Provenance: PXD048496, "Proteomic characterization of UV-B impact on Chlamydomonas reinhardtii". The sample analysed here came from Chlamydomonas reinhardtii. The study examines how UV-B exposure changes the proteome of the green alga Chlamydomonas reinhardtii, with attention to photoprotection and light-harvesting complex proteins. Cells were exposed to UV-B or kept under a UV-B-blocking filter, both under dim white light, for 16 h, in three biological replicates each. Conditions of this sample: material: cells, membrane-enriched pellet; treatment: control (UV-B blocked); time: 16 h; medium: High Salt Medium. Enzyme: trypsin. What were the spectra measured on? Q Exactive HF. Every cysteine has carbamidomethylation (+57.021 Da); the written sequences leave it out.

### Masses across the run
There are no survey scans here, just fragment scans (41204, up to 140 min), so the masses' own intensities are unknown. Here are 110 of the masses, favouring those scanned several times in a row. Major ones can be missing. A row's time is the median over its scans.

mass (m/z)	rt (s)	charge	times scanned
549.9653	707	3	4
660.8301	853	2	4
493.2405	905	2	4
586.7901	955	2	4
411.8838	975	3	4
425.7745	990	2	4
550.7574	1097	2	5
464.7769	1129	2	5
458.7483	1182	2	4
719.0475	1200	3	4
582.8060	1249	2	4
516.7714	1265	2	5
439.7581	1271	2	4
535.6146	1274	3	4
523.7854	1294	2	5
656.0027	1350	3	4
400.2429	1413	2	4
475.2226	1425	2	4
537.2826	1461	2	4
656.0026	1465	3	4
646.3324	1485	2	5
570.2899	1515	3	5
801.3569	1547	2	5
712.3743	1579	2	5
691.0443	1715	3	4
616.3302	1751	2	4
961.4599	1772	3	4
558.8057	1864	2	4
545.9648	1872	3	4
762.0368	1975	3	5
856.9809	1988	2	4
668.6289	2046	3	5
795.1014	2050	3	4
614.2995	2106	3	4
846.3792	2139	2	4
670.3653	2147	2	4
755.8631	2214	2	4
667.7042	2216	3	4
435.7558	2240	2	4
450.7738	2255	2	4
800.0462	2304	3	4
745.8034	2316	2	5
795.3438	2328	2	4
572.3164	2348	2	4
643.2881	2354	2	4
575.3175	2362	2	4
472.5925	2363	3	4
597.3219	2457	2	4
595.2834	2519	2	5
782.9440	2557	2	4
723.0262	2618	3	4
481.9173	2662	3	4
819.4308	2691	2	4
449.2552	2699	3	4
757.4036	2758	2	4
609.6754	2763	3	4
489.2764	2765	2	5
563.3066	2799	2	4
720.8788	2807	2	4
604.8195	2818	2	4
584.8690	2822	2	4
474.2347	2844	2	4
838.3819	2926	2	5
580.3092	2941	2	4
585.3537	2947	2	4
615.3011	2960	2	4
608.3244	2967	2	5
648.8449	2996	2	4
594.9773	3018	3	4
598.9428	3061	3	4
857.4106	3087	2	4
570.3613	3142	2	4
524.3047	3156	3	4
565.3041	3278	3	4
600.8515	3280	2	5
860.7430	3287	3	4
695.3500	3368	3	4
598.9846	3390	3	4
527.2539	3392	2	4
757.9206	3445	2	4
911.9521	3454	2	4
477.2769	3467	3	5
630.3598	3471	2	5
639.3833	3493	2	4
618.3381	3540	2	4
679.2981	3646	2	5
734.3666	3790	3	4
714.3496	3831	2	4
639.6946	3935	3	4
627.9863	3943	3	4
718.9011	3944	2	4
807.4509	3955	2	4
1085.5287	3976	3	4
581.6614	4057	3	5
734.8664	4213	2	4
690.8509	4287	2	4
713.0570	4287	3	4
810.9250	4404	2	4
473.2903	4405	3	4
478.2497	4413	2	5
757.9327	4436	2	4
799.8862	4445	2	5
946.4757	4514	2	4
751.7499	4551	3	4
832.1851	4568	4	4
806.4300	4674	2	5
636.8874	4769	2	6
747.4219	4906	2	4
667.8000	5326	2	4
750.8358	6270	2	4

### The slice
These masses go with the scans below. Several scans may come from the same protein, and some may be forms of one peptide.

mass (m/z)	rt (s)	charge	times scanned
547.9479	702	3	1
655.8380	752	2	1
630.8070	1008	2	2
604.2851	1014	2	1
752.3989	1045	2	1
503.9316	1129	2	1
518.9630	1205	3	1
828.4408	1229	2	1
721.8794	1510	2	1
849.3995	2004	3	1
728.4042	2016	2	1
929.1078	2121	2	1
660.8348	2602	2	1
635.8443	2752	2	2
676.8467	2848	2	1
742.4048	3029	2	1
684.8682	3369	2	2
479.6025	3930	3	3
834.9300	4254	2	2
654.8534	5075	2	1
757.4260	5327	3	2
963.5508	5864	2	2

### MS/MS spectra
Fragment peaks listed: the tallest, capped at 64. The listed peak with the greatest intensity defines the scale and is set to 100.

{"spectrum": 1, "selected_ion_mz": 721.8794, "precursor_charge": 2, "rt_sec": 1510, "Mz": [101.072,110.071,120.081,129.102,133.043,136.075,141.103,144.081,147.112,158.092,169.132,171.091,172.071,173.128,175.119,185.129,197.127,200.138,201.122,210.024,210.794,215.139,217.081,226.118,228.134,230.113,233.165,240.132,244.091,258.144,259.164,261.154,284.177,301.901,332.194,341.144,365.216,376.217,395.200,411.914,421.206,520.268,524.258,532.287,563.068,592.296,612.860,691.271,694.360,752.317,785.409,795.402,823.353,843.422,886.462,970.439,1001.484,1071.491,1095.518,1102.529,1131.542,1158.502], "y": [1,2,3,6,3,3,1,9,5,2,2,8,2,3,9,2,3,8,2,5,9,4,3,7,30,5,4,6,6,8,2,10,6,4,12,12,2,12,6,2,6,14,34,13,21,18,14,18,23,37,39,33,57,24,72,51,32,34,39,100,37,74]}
Best candidate: INLTDTPDQIANK
Conf.: firm, 99%
Ions assigned: Q immonium at 101.072, y(1)-H2O at 129.102, y(1) at 147.112, a(2) at 200.138, b(2) at 228.134, y(2) at 261.154, y(3) at 332.194, internal-PDQ at 341.144, y(7) at 785.409, y(8) at 886.462, y(9) at 1001.484, y(10) at 1102.529

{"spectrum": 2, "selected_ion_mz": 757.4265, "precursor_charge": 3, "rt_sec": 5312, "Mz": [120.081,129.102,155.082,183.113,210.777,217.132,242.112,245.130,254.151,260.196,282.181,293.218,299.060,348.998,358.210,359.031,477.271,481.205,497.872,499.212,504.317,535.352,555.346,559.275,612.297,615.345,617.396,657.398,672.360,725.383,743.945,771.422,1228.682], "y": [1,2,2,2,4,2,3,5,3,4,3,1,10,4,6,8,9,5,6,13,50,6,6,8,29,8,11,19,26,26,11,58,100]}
Best candidate: DTKDVLVVTAPGSGAEIIPFLK
Conf.: good, 90%
Ions assigned: F immonium at 120.081, y(1)-H2O at 129.102, internal-PG at 155.082, internal-PF-CO at 217.132, internal-PGS at 242.112, internal-PF at 245.130, y(2) at 260.196, internal-IPF at 358.210, b(9)-H2O 2+ at 477.271, internal-PGSGAE at 499.212, y(4) at 504.317, b(5) at 559.275, y(5) at 617.396, b(6) at 672.360, b(7) at 771.422, y(12) at 1228.682

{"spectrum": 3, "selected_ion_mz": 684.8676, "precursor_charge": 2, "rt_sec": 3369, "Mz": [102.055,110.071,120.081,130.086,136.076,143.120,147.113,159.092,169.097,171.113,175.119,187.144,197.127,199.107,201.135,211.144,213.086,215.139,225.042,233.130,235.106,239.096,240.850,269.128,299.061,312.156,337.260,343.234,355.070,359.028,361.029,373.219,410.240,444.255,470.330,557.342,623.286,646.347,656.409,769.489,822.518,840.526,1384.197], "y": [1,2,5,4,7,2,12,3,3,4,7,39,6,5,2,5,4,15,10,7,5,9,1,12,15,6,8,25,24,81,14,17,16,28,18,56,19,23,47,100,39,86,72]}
Best candidate: AGDGPMALVLAPTR
Conf.: firm, 99%
Ions assigned: internal-AP at 169.097, internal-PT-CO at 171.113, y(1) at 175.119, internal-PT at 199.107, y(3) at 373.219, y(4) at 444.255, y(5) at 557.342, y(6) at 656.409, y(7) at 769.489, y(8)-H2O at 822.518, y(8) at 840.526

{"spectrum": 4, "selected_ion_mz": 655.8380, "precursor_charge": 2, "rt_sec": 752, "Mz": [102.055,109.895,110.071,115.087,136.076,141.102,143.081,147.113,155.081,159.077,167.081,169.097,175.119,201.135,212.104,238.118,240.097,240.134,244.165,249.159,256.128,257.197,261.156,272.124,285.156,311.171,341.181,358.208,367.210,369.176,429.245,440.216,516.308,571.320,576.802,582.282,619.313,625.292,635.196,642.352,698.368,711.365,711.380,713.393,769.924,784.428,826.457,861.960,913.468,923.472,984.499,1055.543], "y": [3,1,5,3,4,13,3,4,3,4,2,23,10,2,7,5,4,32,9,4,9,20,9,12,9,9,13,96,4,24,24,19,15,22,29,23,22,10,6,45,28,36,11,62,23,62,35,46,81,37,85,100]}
Best candidate: SAPAAEAAAAAAPNK
Conf.: firm, 99%
Ions assigned: E immonium at 102.055, internal-AA-CO at 115.087, internal-AP-CO at 141.102, internal-AA at 143.081, y(1) at 147.113, b(2) at 159.077, internal-AP at 169.097, internal-PN at 212.104, b(3)-H2O at 238.118, internal-APA at 240.134, b(3) at 256.128, y(2) at 261.156, internal-AAE at 272.124, internal-AAAA at 285.156, internal-APAA at 311.171, y(3)-NH3 at 341.181, y(3) at 358.208, internal-PAAE at 369.176, y(4) at 429.245, internal-PAAEA at 440.216, y(6) at 571.320, y(13) 2+ at 576.802, y(7) at 642.352, y(8) at 713.393, y(9) at 784.428, y(10) at 913.468, y(11) at 984.499, y(12) at 1055.543

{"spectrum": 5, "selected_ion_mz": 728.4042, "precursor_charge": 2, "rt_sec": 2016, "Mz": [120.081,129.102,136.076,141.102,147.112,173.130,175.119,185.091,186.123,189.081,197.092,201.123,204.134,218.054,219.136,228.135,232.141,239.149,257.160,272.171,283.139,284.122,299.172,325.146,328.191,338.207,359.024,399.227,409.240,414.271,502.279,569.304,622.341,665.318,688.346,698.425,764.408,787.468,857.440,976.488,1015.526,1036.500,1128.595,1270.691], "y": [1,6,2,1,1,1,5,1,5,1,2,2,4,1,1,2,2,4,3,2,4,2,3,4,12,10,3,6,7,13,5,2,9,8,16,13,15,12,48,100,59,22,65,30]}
Best candidate: GKAAIDVICNPLGK
Conf.: firm, 99%
Ions assigned: y(1)-H2O at 129.102, y(1) at 147.112, b(2) at 186.123, y(2) at 204.134, b(3)-H2O at 239.149, b(3) at 257.160, b(7) 2+ at 328.191, y(4) at 414.271, y(6) at 688.346, y(9) at 1015.526, y(10) at 1128.595, y(12) at 1270.691

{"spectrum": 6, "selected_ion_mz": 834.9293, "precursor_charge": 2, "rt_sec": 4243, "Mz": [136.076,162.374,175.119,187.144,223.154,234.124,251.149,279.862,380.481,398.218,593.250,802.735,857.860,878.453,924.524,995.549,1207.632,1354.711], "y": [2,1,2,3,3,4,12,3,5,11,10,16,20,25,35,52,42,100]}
Best candidate: unassigned

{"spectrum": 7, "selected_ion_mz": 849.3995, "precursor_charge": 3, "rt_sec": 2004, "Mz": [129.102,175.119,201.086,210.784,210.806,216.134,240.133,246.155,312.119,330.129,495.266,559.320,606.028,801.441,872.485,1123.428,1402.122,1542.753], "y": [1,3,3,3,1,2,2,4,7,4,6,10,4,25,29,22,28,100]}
Best candidate: EAEAEASTSKPSGDGDAAALEALEAR
Conf.: good, 90%
Ions assigned: y(1) at 175.119, b(2) at 201.086, internal-SK at 216.134, y(2) at 246.155, b(3)-H2O at 312.119, b(3) at 330.129, y(5) at 559.320, y(7) at 801.441, y(8) at 872.485, y(16) at 1542.753

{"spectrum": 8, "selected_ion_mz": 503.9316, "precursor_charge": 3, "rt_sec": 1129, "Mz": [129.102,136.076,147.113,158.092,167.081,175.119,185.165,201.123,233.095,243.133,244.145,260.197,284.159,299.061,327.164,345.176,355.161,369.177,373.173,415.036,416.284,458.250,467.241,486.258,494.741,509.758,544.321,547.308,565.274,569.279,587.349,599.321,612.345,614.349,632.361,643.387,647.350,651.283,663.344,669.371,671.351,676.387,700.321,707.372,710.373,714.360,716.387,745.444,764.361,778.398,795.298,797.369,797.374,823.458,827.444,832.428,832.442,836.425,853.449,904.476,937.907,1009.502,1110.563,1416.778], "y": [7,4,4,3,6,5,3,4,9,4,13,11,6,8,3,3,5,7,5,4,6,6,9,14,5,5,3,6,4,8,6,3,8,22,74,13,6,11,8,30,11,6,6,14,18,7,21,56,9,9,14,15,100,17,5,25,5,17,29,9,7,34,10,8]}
Best candidate: TSIVVGGVPMHEQR
Conf.: good, 90%
Ions assigned: y(1)-NH3 at 158.092, y(1) at 175.119, b(3)-H2O at 284.159, y(4) at 569.279, b(7) at 614.349, y(5) at 700.321, y(6) at 797.374

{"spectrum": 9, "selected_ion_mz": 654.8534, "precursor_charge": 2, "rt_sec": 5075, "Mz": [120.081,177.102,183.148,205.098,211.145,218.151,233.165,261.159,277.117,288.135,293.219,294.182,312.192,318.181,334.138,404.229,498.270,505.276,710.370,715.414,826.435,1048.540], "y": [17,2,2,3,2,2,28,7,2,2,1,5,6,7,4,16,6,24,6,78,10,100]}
Best candidate: FLGFEPITWAK
Conf.: firm, 99%
Ions assigned: F immonium at 120.081, internal-GF-CO at 177.102, internal-PI-CO at 183.148, internal-GF at 205.098, internal-PI at 211.145, y(2) at 218.151, a(2) at 233.165, b(2) at 261.159, internal-FE at 277.117, internal-TW at 288.135, internal-PIT-H2O at 294.182, internal-PIT at 312.192, b(3) at 318.181, internal-GFE at 334.138, y(3) at 404.229, internal-PITW at 498.270, y(4) at 505.276, y(6) at 715.414, y(9) at 1048.540

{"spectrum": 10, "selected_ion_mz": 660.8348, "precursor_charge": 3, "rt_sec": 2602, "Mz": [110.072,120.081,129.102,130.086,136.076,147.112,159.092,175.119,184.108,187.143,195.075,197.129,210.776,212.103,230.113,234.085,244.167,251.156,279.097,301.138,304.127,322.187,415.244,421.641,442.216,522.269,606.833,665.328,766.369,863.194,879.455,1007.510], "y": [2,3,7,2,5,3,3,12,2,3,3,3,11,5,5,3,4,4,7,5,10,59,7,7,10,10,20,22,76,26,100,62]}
Best candidate: no peptide assigned

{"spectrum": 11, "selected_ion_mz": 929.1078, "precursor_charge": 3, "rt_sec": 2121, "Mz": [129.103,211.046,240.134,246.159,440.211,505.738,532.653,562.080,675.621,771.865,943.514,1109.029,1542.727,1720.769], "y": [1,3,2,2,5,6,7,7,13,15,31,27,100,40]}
Best candidate: (pyro)-QKEAEAEASTSKPSGDGDAAALEALEAR
Conf.: tentative, 60%
Ions assigned: b(2) at 240.134, b(4) at 440.211, y(16) 2+ at 771.865, y(9) at 943.514, y(23) 2+ at 1109.029, y(16) at 1542.727

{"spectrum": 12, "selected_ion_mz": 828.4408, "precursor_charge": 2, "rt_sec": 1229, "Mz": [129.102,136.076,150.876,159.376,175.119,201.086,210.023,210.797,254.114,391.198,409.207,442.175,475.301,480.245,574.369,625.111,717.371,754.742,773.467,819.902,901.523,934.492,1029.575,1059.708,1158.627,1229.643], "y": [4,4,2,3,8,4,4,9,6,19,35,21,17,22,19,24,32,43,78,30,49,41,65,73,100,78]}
Best candidate: (pyro)-QLTTAEQQAQVATKR
Conf.: firm, 99%
Ions assigned: y(1) at 175.119, internal-AE at 201.086, b(4)-H2O at 409.207, y(4) at 475.301, b(5)-H2O at 480.245, y(5) at 574.369, y(7) at 773.467, y(8) at 901.523, y(9) at 1029.575, y(10) at 1158.627

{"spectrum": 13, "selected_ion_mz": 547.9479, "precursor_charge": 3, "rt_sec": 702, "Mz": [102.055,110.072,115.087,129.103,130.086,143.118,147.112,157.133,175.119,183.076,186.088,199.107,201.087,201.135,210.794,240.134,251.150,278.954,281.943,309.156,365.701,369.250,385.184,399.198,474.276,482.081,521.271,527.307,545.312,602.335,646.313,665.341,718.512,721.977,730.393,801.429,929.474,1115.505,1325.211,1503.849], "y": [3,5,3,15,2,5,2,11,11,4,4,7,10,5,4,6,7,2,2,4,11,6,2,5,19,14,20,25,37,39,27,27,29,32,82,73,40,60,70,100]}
Best candidate: ALQAEAEGAAGAGAGGGKR
Conf.: good, 90%
Ions assigned: E immonium at 102.055, a(2) at 157.133, y(1) at 175.119, internal-AE-H2O at 183.076, internal-GAG at 186.088, internal-AE at 201.087, y(9) 2+ at 365.701, y(5) at 474.276, y(6) at 545.312, y(7) at 602.335, y(9) at 730.393, y(10) at 801.429

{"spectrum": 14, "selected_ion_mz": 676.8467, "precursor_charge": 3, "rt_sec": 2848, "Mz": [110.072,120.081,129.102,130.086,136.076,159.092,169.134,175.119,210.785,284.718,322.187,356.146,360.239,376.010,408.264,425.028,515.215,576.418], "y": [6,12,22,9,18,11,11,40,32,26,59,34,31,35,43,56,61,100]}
Best candidate: no peptide assigned

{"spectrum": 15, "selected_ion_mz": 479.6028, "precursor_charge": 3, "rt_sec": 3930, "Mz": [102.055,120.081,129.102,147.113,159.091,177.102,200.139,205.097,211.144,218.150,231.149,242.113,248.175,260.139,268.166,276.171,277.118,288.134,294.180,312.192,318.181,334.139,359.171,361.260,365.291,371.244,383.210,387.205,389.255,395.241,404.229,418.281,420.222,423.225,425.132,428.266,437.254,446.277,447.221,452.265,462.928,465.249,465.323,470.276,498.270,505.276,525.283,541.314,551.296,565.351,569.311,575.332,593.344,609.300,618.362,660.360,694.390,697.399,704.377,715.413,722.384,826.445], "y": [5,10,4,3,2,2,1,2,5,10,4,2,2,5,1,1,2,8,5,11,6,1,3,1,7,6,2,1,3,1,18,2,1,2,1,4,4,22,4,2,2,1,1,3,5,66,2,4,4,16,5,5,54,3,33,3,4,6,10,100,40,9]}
Relative to scan 9, the neutral mass is about 128.09 Da heavier. The peaks in common include that scan's y(2), y(3), y(4) and y(6). Moved by the same mass: that scan's b(2) to 389.255 (b(3) here), b(3) to 446.277 (b(4) here).
Best candidate: KFLGFEPITWAK
Conf.: firm, 99%
Ions assigned: E immonium at 102.055, F immonium at 120.081, y(1)-H2O at 129.102, y(1) at 147.113, W immonium at 159.091, internal-GF-CO at 177.102, y(2)-H2O at 200.139, internal-GF at 205.097, internal-PI at 211.144, y(2) at 218.150, a(2) at 248.175, internal-TW-CO at 260.139, b(2) at 276.171, internal-FE at 277.118, internal-TW at 288.134, internal-PIT-H2O at 294.180, internal-PIT at 312.192, internal-FLG at 318.181, internal-GFE at 334.139, internal-TWA at 359.171, a(3) at 361.260, b(3)-H2O at 371.244, y(3)-NH3 at 387.205, b(3) at 389.255, y(3) at 404.229, a(4) at 418.281, b(4)-H2O at 428.266, b(4) at 446.277, internal-LGFE at 447.221, internal-FLGF at 465.249, internal-PITW at 498.270, y(4) at 505.276, a(5) at 565.351, internal-PITWA at 569.311, b(5)-H2O at 575.332, b(5) at 593.344, y(5) at 618.362, a(6) at 694.390, y(6)-H2O at 697.399, b(6)-H2O at 704.377, y(6) at 715.413, b(6) at 722.384, y(7)-H2O at 826.445

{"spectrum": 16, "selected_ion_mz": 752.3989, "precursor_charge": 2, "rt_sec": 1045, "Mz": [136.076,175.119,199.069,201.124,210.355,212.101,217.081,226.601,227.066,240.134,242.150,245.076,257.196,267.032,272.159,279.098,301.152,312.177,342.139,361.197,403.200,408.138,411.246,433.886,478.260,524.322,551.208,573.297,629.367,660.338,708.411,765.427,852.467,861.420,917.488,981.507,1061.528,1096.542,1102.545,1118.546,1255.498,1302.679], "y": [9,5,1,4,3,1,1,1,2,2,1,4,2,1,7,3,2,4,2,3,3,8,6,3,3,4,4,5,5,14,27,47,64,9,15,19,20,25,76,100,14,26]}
Best candidate: TVALGGSGTVSAVGGGGR isolated at M+1
Conf.: good, 90%
Ions assigned: y(1) at 175.119, b(2) at 201.124, internal-ALG at 242.150, b(3) at 272.159, y(5) at 403.200, y(8) at 660.338, y(11) at 917.488, y(13) at 1061.528, y(14) at 1118.546, y(16) at 1302.679

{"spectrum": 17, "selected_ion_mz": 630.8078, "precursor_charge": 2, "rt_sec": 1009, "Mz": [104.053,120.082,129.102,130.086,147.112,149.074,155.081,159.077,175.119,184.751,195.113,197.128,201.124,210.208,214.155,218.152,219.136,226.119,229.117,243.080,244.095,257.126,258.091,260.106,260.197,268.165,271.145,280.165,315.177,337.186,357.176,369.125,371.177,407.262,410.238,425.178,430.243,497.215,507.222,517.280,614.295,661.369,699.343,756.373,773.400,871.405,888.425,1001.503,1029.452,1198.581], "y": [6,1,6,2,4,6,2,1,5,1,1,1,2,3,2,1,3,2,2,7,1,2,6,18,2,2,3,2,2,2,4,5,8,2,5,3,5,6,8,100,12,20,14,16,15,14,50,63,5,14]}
Best candidate: MQIDQQPCLK
Conf.: firm, 99%
Ions assigned: M immonium at 104.053, y(1)-H2O at 129.102, y(1)-NH3 at 130.086, y(1) at 147.112, internal-ID-CO at 201.124, internal-QP at 226.119, internal-ID at 229.117, b(2)-NH3 at 243.080, internal-DQ at 244.095, internal-QQ at 257.126, internal-PC at 258.091, b(2) at 260.106, y(2) at 260.197, internal-QID at 357.176, internal-PCL at 371.177, y(4) at 517.280, y(6)-NH3 at 756.373, y(6) at 773.400, y(7)-NH3 at 871.405, y(7) at 888.425, y(8) at 1001.503

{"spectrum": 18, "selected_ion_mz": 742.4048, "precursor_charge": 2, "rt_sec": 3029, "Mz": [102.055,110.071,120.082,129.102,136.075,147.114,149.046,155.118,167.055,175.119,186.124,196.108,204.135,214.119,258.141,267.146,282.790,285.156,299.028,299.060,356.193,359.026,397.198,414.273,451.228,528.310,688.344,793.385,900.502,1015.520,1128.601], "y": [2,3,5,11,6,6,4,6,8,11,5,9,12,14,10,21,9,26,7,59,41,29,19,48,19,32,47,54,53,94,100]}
Compared with scan 5, this peptide measures about 28.00 Da heavier. Shared peaks include that scan's y(1), y(2), y(4), y(6), y(9) and y(10). Shifted by that mass: scan 5's b(2) to 214.119, b(3) to 285.156.
Best candidate: (fo)-GKAAIDVICNPLGK
Conf.: fair, 75%
Other contenders: GK(fo)AAIDVICNPLGK (speculative, 15%)
Positional isomers that this scan does not fully resolve.
Ions assigned, assuming the first: y(1)-H2O at 129.102, y(1) at 147.114, a(2) at 186.124, b(2)-H2O at 196.108, y(2) at 204.135, b(2) at 214.119, b(3)-H2O at 267.146, b(3) at 285.156, b(4) at 356.193, y(4) at 414.273, y(5) at 528.310, y(6) at 688.344, y(8) at 900.502, y(9) at 1015.520, y(10) at 1128.601

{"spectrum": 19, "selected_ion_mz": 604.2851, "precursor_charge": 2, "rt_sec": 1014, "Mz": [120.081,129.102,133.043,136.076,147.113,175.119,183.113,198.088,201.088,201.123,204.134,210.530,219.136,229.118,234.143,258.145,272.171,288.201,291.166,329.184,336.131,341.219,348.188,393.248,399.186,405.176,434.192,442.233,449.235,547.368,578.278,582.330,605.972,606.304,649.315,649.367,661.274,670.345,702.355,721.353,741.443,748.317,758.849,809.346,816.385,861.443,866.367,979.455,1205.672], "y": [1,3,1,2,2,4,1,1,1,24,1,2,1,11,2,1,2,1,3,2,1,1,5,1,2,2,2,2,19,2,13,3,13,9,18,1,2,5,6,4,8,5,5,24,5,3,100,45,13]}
Best candidate: DILGCAETGSGK
Conf.: firm, 99%
Ions assigned: y(1)-H2O at 129.102, C(cam) immonium at 133.043, y(1) at 147.113, internal-AE at 201.088, a(2) at 201.123, y(2) at 204.134, b(2) at 229.118, y(3) at 291.166, y(4) at 348.188, y(8) 2+ at 405.176, y(5) at 449.235, y(6) at 578.278, y(7) at 649.315, y(8) at 809.346, y(9) at 866.367, y(10) at 979.455

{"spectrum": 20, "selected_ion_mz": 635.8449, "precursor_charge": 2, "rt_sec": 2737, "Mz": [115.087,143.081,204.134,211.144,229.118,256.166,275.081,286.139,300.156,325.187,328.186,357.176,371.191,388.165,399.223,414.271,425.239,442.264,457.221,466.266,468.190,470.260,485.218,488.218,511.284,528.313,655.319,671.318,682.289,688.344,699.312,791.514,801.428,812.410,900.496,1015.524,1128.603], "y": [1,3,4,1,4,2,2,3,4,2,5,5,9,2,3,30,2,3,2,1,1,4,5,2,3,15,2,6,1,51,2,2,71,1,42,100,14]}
Relative to scan 5, this peptide measures about 185.12 Da lighter. Shared peaks include that scan's y(2), y(4), y(6), y(9) and y(10).
Best candidate: AAIDVICNPLGK
Conf.: firm, 99%
Ions assigned: a(2) at 115.087, b(2) at 143.081, y(2) at 204.134, internal-PL at 211.144, internal-ID at 229.118, b(3) at 256.166, internal-CN at 275.081, internal-AID at 300.156, internal-NPL at 325.187, internal-IDV at 328.186, b(4) at 371.191, internal-ICN at 388.165, internal-AIDV at 399.223, y(4) at 414.271, a(5) at 442.264, b(5) at 470.260, internal-ICNP at 485.218, internal-DVIC at 488.218, y(5)-NH3 at 511.284, y(5) at 528.313, y(6)-NH3 at 671.318, y(6) at 688.344, y(7) at 801.428, y(8) at 900.496, y(9) at 1015.524, y(10) at 1128.603

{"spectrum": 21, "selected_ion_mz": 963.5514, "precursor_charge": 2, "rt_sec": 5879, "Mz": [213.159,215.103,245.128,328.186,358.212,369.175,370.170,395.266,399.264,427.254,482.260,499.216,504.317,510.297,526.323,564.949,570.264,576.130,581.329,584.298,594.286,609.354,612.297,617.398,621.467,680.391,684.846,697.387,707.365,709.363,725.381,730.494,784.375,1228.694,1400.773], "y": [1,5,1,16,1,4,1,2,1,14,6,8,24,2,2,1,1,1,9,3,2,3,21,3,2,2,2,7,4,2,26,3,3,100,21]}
Against scan 2, this peptide measures about 344.17 Da lighter. Shared peaks include scan 2's y(4), y(5) and y(12). Moved by the same mass: that scan's b(5) to 215.103 (b(2) here), b(6) to 328.186 (b(3) here), b(7) to 427.254 (b(4) here).
Best candidate: DVLVVTAPGSGAEIIPFLK
Conf.: good, 90%
Ions assigned: internal-VL at 213.159, b(2) at 215.103, internal-PF at 245.128, b(3) at 328.186, internal-IPF at 358.212, internal-PGSGA at 370.170, b(4) at 427.254, internal-PGSGAE at 499.216, y(4) at 504.317, b(5) at 526.323, b(6)-H2O at 609.354, y(5) at 617.398, b(7)-H2O at 680.391, y(12) at 1228.694, y(14) at 1400.773

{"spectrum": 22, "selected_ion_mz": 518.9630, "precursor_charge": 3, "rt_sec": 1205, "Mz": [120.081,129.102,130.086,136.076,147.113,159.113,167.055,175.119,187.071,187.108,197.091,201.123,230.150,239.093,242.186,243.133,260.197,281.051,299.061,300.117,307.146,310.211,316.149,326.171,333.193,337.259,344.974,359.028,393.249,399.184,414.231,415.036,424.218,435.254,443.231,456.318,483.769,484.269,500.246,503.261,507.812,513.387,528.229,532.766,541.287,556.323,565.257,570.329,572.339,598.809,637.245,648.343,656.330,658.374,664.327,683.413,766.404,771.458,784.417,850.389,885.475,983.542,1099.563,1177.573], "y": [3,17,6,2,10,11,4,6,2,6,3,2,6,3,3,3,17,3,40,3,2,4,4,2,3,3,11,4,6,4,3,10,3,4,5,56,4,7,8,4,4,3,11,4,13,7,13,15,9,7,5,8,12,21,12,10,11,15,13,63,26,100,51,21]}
Best candidate: (fo)-SVTKKPDLSDPVLK
Conf.: good, 90%
Ions assigned: y(1)-H2O at 129.102, y(1)-NH3 at 130.086, y(1) at 147.113, a(2) at 187.108, b(2)-H2O at 197.091, internal-VT at 201.123, internal-TK at 230.150, y(2)-H2O at 242.186, y(2) at 260.197, internal-SDP at 300.117, internal-PVL at 310.211, b(3) at 316.149, internal-PDL at 326.171, internal-SDPV at 399.184, y(4) at 456.318, b(9)-H2O 2+ at 483.769, internal-PDLSD at 528.229, y(10) 2+ at 556.323, b(5) at 572.339, b(11) 2+ at 598.809, b(12) 2+ at 648.343, y(6) at 658.374, b(7)-H2O at 766.404, y(7) at 771.458, b(7) at 784.417, y(9) at 983.542, b(10) at 1099.563

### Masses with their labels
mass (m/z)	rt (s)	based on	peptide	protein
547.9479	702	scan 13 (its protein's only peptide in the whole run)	ALQAEAEGAAGAGAGGGKR	ATP-dependent RNA helicase (A0A2K3DY69) (rests on one peptide)
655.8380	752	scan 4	SAPAAEAAAAAAPNK	dolichyl-diphosphooligosaccharide--protein glycotransferase (A0A2K3DJV9)
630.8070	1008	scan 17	MQIDQQPCLK	Guanine nucleotide-binding protein subunit beta-like protein (A0A2K3D224)
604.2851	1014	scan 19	DILGCAETGSGK	RNA helicase (A0A2K3DW82)
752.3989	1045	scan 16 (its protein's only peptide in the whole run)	TVALGGSGTVSAVGGGGR isolated at M+1	RING-type domain-containing protein (A0A2K3CMU6) (rests on one peptide)
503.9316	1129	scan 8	TSIVVGGVPMHEQR	RNA helicase (A0A2K3DW82)
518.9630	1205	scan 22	(fo)-SVTKKPDLSDPVLK	petD
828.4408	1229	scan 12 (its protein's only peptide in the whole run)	(pyro)-QLTTAEQQAQVATKR	Uncharacterized protein (A0A2K3DKP4) (rests on one peptide)
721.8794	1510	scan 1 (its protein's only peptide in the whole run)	INLTDTPDQIANK	tryptophan--tRNA ligase (A0A2K3DSZ3) (rests on one peptide)
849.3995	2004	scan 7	EAEAEASTSKPSGDGDAAALEALEAR	Uncharacterized protein (A0A2K3E2M0)
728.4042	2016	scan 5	GKAAIDVICNPLGK	ADP,ATP carrier protein (A8JID6)
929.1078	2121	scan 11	(pyro)-QKEAEAEASTSKPSGDGDAAALEALEAR (uncertain)	Uncharacterized protein (A0A2K3E2M0), if the peptide is right
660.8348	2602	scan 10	unassigned	-
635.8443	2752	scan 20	AAIDVICNPLGK	ADP,ATP carrier protein (A8JID6)
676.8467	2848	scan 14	unassigned	-
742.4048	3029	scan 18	(fo)-GKAAIDVICNPLGK (site uncertain)	ADP,ATP carrier protein (A8JID6)
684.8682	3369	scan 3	AGDGPMALVLAPTR	RNA helicase (A0A2K3DW82)
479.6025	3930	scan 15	KFLGFEPITWAK	ADP,ATP carrier protein (A8JID6)
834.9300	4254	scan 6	unassigned	-
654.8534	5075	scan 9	FLGFEPITWAK	ADP,ATP carrier protein (A8JID6)
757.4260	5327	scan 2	DTKDVLVVTAPGSGAEIIPFLK	ADP,ATP carrier protein (A8JID6)
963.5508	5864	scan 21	DVLVVTAPGSGAEIIPFLK	ADP,ATP carrier protein (A8JID6)

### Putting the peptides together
- Scans 2, 5, 9, 15, 18, 20 and 21: 6 peptides of ADP,ATP carrier protein (CHLRE_08g358526v5, A8JID6). These scans cover residues 79-90, 110-131 and 494-507 of its 577 residues.
- Scans 3, 8 and 19: 3 peptides of RNA helicase (CHLRE_03g158750v5, A0A2K3DW82). These scans cover residues 160-171, 191-204 and 227-240 of its 570 residues.